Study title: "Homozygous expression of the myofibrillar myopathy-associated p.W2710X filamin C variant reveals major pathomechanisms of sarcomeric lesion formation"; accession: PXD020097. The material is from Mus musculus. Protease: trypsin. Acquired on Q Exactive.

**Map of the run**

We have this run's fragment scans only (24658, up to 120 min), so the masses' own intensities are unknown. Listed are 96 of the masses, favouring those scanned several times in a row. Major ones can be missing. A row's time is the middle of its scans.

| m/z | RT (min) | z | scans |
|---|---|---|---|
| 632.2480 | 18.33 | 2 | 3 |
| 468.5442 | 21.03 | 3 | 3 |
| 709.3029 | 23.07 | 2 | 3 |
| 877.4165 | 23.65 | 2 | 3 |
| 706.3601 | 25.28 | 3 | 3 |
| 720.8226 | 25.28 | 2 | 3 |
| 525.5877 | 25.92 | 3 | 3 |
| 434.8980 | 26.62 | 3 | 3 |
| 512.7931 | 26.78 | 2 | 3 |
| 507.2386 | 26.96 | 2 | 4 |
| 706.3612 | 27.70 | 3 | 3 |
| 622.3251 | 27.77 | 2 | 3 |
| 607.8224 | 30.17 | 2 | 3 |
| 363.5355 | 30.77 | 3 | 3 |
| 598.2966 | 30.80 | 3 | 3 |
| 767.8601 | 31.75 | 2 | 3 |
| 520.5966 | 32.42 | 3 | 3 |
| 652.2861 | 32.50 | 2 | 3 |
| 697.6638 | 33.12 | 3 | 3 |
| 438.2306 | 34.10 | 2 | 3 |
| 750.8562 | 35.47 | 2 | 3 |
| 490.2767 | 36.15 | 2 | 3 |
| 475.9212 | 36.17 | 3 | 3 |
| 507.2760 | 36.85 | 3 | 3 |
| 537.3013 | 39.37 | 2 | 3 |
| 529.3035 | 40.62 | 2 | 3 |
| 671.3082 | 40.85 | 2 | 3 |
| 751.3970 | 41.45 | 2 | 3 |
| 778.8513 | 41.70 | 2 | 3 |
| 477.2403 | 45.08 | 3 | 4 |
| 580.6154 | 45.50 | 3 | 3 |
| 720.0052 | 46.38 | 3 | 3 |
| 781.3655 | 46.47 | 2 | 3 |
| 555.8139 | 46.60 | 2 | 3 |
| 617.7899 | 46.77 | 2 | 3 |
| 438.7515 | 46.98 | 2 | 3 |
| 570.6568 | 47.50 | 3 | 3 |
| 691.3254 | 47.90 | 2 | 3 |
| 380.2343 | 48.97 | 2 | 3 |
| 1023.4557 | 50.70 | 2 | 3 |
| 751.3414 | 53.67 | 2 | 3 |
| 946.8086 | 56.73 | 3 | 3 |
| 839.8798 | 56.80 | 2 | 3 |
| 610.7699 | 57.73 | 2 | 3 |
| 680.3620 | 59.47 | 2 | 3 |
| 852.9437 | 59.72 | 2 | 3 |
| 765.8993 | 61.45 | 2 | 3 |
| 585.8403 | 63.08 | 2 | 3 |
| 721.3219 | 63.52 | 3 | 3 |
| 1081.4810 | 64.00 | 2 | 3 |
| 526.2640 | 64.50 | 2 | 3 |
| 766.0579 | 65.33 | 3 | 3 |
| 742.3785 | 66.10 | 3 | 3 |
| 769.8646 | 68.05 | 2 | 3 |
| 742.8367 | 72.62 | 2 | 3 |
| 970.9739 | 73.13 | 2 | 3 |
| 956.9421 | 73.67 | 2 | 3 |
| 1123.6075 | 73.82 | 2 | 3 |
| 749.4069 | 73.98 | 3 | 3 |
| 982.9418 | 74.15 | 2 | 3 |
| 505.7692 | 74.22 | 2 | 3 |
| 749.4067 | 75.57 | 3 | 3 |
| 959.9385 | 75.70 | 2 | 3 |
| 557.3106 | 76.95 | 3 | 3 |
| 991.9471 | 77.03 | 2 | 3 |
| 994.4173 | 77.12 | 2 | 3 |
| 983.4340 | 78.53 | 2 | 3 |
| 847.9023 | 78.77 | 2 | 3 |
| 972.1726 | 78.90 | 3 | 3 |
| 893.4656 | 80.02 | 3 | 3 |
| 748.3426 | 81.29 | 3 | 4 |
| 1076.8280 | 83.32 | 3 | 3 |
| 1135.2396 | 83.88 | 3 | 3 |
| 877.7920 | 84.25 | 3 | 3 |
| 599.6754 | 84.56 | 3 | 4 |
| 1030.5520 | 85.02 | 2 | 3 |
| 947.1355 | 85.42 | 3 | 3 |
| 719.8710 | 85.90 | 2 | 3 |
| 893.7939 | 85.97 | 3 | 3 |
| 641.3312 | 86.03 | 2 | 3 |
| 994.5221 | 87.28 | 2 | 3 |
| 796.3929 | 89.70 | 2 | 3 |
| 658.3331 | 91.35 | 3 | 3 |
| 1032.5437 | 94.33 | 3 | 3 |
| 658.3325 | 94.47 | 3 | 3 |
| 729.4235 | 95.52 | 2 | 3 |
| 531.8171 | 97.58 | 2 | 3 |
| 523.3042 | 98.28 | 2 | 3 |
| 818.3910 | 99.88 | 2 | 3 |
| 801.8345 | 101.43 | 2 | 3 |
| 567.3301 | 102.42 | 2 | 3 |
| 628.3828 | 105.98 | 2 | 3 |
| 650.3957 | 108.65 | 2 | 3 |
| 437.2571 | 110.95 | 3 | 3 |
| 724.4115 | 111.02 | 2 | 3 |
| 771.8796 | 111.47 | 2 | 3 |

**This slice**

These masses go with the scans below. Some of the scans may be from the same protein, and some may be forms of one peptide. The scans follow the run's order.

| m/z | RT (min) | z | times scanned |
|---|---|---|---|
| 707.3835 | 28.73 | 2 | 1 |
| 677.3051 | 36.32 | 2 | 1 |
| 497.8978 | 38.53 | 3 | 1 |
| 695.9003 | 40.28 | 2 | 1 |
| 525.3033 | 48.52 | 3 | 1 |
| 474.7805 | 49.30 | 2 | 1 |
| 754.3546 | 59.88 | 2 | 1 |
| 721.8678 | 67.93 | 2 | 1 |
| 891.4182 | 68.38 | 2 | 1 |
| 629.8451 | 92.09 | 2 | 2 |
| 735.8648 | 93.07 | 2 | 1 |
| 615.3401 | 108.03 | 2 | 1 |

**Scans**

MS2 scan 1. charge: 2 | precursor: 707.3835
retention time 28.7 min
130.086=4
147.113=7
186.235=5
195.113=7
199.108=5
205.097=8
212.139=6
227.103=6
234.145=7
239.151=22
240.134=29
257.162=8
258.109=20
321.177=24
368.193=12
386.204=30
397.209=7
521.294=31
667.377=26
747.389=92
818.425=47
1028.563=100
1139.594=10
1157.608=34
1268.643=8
Peak identities: 130.09 -> y1-NH3 | 147.11 -> y1 | 199.11 -> internal EP-CO | 227.10 -> internal EP | 234.15 -> y2 | 239.15 -> b2-H2O | 240.13 -> b2-NH3 | 257.16 -> b2 | 258.11 -> internal QE | 321.18 -> y3 | 368.19 -> b3-H2O | 386.20 -> b3 | 521.29 -> y5 | 667.38 -> b6 | 747.39 -> y7 | 818.43 -> y8 | 1028.56 -> y10 | 1139.59 -> y11-H2O | 1157.61 -> y11 | 1268.64 -> y12-NH3
Top hit: KQEPIAPESISSK 99%

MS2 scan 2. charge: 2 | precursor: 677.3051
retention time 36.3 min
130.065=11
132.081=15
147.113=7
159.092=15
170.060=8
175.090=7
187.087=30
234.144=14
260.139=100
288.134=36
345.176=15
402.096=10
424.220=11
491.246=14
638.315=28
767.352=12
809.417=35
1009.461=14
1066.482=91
Peak identities: 147.11 -> y1 | 159.09 -> imm(W) | 234.14 -> y2 | 260.14 -> a2 | 288.13 -> b2 | 345.18 -> y3-NH3 | 491.25 -> y4 | 638.32 -> y5 | 767.35 -> y6 | 1009.46 -> y8 | 1066.48 -> y9
Top hit: TWGNQEFEQSK 99%

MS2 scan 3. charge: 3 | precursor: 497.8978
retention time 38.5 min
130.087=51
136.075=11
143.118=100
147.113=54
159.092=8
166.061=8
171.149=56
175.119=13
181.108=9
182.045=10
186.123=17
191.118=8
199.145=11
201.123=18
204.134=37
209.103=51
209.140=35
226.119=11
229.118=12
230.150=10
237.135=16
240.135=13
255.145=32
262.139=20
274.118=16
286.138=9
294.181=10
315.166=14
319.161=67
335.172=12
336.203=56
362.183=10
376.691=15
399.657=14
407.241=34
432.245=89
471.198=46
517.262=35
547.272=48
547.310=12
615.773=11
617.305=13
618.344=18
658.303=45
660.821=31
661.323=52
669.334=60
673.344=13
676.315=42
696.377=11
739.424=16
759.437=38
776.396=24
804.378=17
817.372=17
Peak identities: 130.09 -> y1-NH3 | 147.11 -> y1 | 171.15 -> a2 | 181.11 -> internal HA-CO | 199.15 -> b2 | 201.12 -> internal DL-CO | 209.10 -> internal HA | 209.14 -> internal VH-CO | 229.12 -> internal DL | 237.14 -> internal VH | 262.14 -> y2 | 286.14 -> internal DLG | 319.16 -> y3 | 335.17 -> b6²⁺ | 336.20 -> b3 | 407.24 -> b4 | 432.25 -> y4 | 471.20 -> internal HAFD | 547.27 -> y5 | 615.77 -> b11²⁺ | 658.30 -> y6-H2O | 669.33 -> b6 | 676.32 -> y6
Top hit: VVHAFDM(ox)EDLGDK 99%

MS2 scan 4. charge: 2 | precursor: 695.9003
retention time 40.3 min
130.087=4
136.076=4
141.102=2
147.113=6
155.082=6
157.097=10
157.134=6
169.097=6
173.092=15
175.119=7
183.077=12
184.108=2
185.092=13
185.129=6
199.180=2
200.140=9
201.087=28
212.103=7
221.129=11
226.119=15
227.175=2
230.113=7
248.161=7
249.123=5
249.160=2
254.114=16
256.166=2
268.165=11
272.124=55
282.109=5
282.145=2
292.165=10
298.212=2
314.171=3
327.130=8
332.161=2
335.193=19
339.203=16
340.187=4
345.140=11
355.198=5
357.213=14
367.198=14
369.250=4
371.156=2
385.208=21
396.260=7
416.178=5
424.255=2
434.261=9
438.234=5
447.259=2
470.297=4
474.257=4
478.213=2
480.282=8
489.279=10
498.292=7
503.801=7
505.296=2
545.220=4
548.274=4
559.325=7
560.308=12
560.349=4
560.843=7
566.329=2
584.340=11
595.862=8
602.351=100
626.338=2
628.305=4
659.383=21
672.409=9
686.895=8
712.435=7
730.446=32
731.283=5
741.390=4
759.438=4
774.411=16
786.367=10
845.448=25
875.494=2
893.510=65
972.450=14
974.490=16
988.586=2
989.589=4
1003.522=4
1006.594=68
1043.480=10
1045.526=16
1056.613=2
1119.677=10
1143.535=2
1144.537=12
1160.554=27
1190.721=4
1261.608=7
Peak identities: 130.09 -> y1-NH3 | 136.08 -> imm(Y) | 141.10 -> internal PA-CO | 147.11 -> y1 | 157.13 -> internal AI-CO | 169.10 -> internal PA | 173.09 -> a2 | 183.08 -> b2-H2O | 185.13 -> internal AI | 199.18 -> internal IL-CO | 201.09 -> b2 | 227.18 -> internal IL | 248.16 -> y2 | 254.11 -> b3-H2O | 256.17 -> internal AAI | 268.17 -> internal PAV | 272.12 -> b3 | 292.17 -> internal YK | 298.21 -> internal AIL | 335.19 -> y3 | 355.20 -> internal PAVS | 357.21 -> y7-NH3²⁺ | 367.20 -> b4-H2O | 369.25 -> internal AAIL | 385.21 -> b4 | 396.26 -> internal KPAV | 434.26 -> y4 | 447.26 -> y8²⁺ | 470.30 -> a5 | 480.28 -> b5-H2O | 498.29 -> b5 | 503.80 -> y9²⁺ | 505.30 -> y5 | 584.34 -> y6-H2O | 595.86 -> y11²⁺ | 602.35 -> y6 | 686.90 -> parent-H2O²⁺ | 712.44 -> y7-H2O | 730.45 -> y7 | 875.49 -> y8-H2O | 893.51 -> y8 | 988.59 -> y9-H2O | 1006.59 -> y9 | 1056.61 -> b10 | 1119.68 -> y10 | 1190.72 -> y11
Top hit: EAAILYKPAVSTK 99%

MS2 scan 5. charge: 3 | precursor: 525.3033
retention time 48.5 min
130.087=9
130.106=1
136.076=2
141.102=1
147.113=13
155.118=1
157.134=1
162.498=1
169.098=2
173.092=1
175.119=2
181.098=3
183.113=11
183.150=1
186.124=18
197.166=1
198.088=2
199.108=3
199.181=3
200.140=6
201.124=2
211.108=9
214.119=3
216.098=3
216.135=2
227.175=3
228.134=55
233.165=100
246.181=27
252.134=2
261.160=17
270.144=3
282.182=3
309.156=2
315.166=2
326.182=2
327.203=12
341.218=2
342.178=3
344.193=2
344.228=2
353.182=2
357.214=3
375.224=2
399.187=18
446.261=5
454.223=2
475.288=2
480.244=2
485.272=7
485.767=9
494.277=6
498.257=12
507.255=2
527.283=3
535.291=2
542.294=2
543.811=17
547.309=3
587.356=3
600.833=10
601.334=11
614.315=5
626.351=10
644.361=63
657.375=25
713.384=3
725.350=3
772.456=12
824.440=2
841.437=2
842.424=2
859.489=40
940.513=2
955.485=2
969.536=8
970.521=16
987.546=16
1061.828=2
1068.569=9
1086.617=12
Peak identities: 130.09 -> y1-NH3 | 147.11 -> y1 | 173.09 -> internal TA | 181.10 -> internal PT-H2O | 186.12 -> internal NV-CO | 198.09 -> internal QS-H2O | 199.11 -> internal PT | 199.18 -> internal IL-CO | 200.14 -> internal LN-CO | 214.12 -> internal NV | 216.10 -> internal QS | 216.14 -> internal SK | 227.18 -> internal IL | 228.13 -> internal LN | 233.17 -> a2 | 246.18 -> y2 | 252.13 -> internal PTA-H2O | 261.16 -> b2 | 270.14 -> internal PTA | 315.17 -> internal VQS | 326.18 -> internal QSK-H2O | 327.20 -> internal LNV | 341.22 -> internal ILN | 342.18 -> internal NVQ | 344.19 -> internal QSK | 357.21 -> y3-H2O | 375.22 -> y3 | 399.19 -> internal PTAE | 446.26 -> y4 | 485.27 -> y9-H2O²⁺ | 485.77 -> y9-NH3²⁺ | 494.28 -> y9²⁺ | 498.26 -> internal PTAEV | 543.81 -> y10²⁺ | 547.31 -> y5 | 587.36 -> b5 | 600.83 -> y11²⁺ | 601.33 -> y11²⁺ M+1 | 626.35 -> y6-H2O | 644.36 -> y6 | 657.38 -> y12²⁺ | 772.46 -> y7 | 859.49 -> y8 | 969.54 -> y9-H2O | 970.52 -> y9-NH3 | 987.55 -> y9 | 1086.62 -> y10
Top hit: FILNVQSKPTAEVK 99%

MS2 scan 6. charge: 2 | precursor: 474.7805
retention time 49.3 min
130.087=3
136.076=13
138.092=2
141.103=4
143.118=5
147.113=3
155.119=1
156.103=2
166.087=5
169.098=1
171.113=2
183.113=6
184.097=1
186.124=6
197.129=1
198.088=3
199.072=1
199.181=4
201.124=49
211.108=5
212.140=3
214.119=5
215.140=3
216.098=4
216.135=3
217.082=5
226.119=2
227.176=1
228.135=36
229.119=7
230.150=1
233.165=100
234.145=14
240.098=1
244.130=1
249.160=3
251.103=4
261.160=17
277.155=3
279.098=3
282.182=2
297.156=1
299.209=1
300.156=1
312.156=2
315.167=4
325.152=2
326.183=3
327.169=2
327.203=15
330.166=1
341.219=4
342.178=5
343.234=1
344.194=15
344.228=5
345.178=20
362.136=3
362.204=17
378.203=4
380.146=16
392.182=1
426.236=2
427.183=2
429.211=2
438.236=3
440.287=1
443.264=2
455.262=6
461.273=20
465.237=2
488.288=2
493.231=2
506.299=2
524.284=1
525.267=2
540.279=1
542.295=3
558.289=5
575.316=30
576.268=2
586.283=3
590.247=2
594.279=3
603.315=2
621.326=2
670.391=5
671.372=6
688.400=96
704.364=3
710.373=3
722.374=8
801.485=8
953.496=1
Relative to scan 5, this peptide measures about 625.34 Da lighter. The peaks in common include that scan's b2 and y1. Shifted by that mass: scan 5's y8 to 234.15 (y2 here), y9 to 362.20 (y3 here), y10 to 461.27 (y4 here).
Peak identities: 130.09 -> y1-NH3 | 147.11 -> y1 | 186.12 -> internal NV-CO | 198.09 -> internal QS-H2O | 199.18 -> internal IL-CO | 214.12 -> internal NV | 216.10 -> internal QS | 216.14 -> y2-H2O | 227.18 -> internal IL | 228.14 -> internal LN | 233.17 -> a2 | 234.15 -> y2 | 261.16 -> b2 | 297.16 -> internal VQS-H2O | 315.17 -> internal VQS | 327.20 -> internal LNV | 341.22 -> internal ILN | 342.18 -> internal NVQ | 344.19 -> y3-H2O | 345.18 -> y3-NH3 | 362.20 -> y3 | 429.21 -> internal NVQS | 440.29 -> internal ILNV | 443.26 -> y4-H2O | 455.26 -> internal LNVQ | 461.27 -> y4 | 488.29 -> b4 | 558.29 -> y5-NH3 | 575.32 -> y5 | 670.39 -> y6-H2O | 671.37 -> y6-NH3 | 688.40 -> y6 | 801.49 -> y7
Top hit: FILNVQSK 99%

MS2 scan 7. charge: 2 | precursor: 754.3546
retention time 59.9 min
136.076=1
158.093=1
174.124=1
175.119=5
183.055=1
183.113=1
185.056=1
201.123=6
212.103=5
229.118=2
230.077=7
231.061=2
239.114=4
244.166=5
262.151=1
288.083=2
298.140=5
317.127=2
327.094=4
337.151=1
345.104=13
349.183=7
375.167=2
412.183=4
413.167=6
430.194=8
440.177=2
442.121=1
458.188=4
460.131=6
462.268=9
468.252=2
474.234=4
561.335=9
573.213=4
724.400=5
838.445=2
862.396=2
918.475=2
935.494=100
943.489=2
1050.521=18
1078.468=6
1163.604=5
Peak identities: 136.08 -> imm(Y) | 158.09 -> y1-NH3 | 175.12 -> y1 | 183.11 -> internal LS-H2O | 201.12 -> internal LS | 212.10 -> internal PN | 229.12 -> internal DL | 230.08 -> b3 | 231.06 -> internal DD | 262.15 -> y2 | 288.08 -> internal GDD | 327.09 -> b4-H2O | 345.10 -> b4 | 349.18 -> y3 | 375.17 -> internal PNY | 430.19 -> a5 | 440.18 -> b5-H2O | 458.19 -> b5 | 462.27 -> y4 | 468.25 -> y8²⁺ | 474.23 -> internal PNYV | 561.34 -> y5 | 573.21 -> b6 | 724.40 -> y6 | 838.45 -> y7 | 918.48 -> y8-NH3 | 935.49 -> y8 | 1050.52 -> y9 | 1163.60 -> y10
Top hit: GGDDLDPNYVLSSR 99%

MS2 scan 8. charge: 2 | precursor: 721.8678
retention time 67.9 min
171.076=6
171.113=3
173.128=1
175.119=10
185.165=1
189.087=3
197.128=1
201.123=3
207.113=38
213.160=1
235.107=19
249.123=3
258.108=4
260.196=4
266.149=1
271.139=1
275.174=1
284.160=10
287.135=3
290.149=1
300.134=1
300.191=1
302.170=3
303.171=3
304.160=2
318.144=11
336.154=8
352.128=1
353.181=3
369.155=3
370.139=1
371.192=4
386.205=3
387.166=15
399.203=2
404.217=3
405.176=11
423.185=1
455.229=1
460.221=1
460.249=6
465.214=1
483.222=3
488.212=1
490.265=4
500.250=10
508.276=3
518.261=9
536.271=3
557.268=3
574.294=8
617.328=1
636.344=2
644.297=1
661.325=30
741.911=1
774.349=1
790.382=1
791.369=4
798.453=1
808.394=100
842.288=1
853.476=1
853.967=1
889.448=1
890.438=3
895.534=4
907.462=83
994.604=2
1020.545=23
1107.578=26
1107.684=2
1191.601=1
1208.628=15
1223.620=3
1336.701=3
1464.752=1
Peak identities: 171.08 -> internal TS-H2O | 173.13 -> internal SL-CO | 175.12 -> y1 | 185.17 -> internal LV-CO | 189.09 -> internal TS | 201.12 -> internal SL | 207.11 -> a2 | 213.16 -> internal LV | 235.11 -> b2 | 249.12 -> internal FT | 271.14 -> internal NGV | 284.16 -> internal TSL-H2O | 287.14 -> y2-NH3 | 300.19 -> internal SLV | 302.17 -> internal TSL | 304.16 -> y2 | 318.14 -> b3-H2O | 336.15 -> b3 | 386.21 -> y3-NH3 | 405.18 -> b4-H2O | 423.19 -> b4 | 460.25 -> y4 | 508.28 -> a5 | 518.26 -> b5-H2O | 536.27 -> b5 | 557.27 -> y5-NH3 | 574.29 -> y5 | 617.33 -> b6-H2O | 644.30 -> y6-NH3 | 661.33 -> y6 | 790.38 -> y7-H2O | 791.37 -> y7-NH3 | 808.39 -> y7 | 889.45 -> y8-H2O | 890.44 -> y8-NH3 | 907.46 -> y8 | 1020.55 -> y9 | 1107.58 -> y10 | 1191.60 -> y11-NH3 | 1208.63 -> y11
Top hit: SFTSLVFSNGVER 99%
Apparently also in the isolation window: LGEAAQLSC(cam)QIVGRPLPDIK/3 at m/z 722.40, with 171.11 -> b2 | 260.20 -> y2 | 371.19 -> b4 | 895.53 -> y8 | 994.60 -> y9 | 1107.68 -> y10

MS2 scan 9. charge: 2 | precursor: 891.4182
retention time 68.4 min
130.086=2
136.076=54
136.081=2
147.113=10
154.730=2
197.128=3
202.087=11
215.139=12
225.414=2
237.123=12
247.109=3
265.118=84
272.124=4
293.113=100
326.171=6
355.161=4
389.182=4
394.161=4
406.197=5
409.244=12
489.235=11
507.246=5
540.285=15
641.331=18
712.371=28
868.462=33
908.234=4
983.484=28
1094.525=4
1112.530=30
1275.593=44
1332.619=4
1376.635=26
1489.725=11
Peak identities: 130.09 -> y1-NH3 | 136.08 -> imm(Y) | 147.11 -> y1 | 197.13 -> internal IT-H2O | 215.14 -> internal IT | 265.12 -> a2 | 272.12 -> internal DGV | 293.11 -> b2 | 394.16 -> internal TYE | 406.20 -> b3 | 409.24 -> y3 | 489.24 -> b4-H2O | 507.25 -> b4 | 540.29 -> y4 | 641.33 -> y5 | 712.37 -> y6 | 868.46 -> y8 | 983.48 -> y9 | 1094.53 -> y10-H2O | 1112.53 -> y10 | 1275.59 -> y11 | 1376.64 -> y12 | 1489.73 -> y13
Top hit: YEITYEDGVATMYVK 99%

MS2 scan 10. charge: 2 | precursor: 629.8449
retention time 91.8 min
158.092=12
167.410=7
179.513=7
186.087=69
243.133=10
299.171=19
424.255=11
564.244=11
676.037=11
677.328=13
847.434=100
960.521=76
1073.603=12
Peak identities: -
Top hit: unidentified

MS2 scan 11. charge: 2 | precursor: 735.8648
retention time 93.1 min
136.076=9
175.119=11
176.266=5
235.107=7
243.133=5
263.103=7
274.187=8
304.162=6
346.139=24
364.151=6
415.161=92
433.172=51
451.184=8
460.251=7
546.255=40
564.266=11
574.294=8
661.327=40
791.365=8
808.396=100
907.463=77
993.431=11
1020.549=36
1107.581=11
Against scan 8, this peptide measures about 27.99 Da heavier. Shared peaks include scan 8's y2, y4, y5, y6, y7, y8, y9 and y10. Moved by the same mass: that scan's b2 to 263.10, b3 to 364.15, b4 to 451.18, b5 to 564.27.
Peak identities: 175.12 -> y1 | 235.11 -> a2 | 263.10 -> b2 | 304.16 -> y2 | 346.14 -> b3-H2O | 364.15 -> b3 | 433.17 -> b4-H2O | 451.18 -> b4 | 460.25 -> y4 | 546.26 -> b5-H2O | 564.27 -> b5 | 574.29 -> y5 | 661.33 -> y6 | 791.37 -> y7-NH3 | 808.40 -> y7 | 907.46 -> y8 | 1020.55 -> y9 | 1107.58 -> y10
Top hit: (fo)-SFTSLVFSNGVER 85%; alternatively another sequence or form 15%

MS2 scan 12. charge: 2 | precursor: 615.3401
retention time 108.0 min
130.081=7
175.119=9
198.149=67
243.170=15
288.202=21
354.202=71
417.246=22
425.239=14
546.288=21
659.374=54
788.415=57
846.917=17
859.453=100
Peak identities: 175.12 -> y1 | 288.20 -> y2 | 417.25 -> y3 | 425.24 -> b4-NH3 | 546.29 -> y4 | 659.37 -> y5 | 788.42 -> y6
Top hit: AKELELEEIR 99%

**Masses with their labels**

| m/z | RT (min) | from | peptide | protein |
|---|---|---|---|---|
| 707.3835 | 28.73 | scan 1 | KQEPIAPESISSK | Ttn |
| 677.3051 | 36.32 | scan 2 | TWGNQEFEQSK | Uqcrq |
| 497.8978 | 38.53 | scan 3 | VVHAFDM(ox)EDLGDK | Cisd1 |
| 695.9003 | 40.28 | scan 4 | EAAILYKPAVSTK | Ttn |
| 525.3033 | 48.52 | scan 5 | FILNVQSKPTAEVK | Ttn |
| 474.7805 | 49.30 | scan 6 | FILNVQSK | Ttn |
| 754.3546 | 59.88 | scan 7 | GGDDLDPNYVLSSR | Ckm (or a close relative) |
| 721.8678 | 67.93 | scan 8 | SFTSLVFSNGVER | Ttn |
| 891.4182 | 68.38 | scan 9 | YEITYEDGVATMYVK | Ttn |
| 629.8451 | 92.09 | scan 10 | not assigned | - |
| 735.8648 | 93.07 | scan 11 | (fo)-SFTSLVFSNGVER | Ttn |
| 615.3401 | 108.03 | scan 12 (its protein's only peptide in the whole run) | AKELELEEIR | Lrrcc1 (rests on one peptide) |

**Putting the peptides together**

- Scans 1, 4, 5, 6, 8, 9 and 11: 6 peptides of Titin (Ttn, A2ASS6). These scans cover residues 32870-32882, 33404-33418, 33725-33737, 34182-34195 and 34628-34640 of its 35213 residues.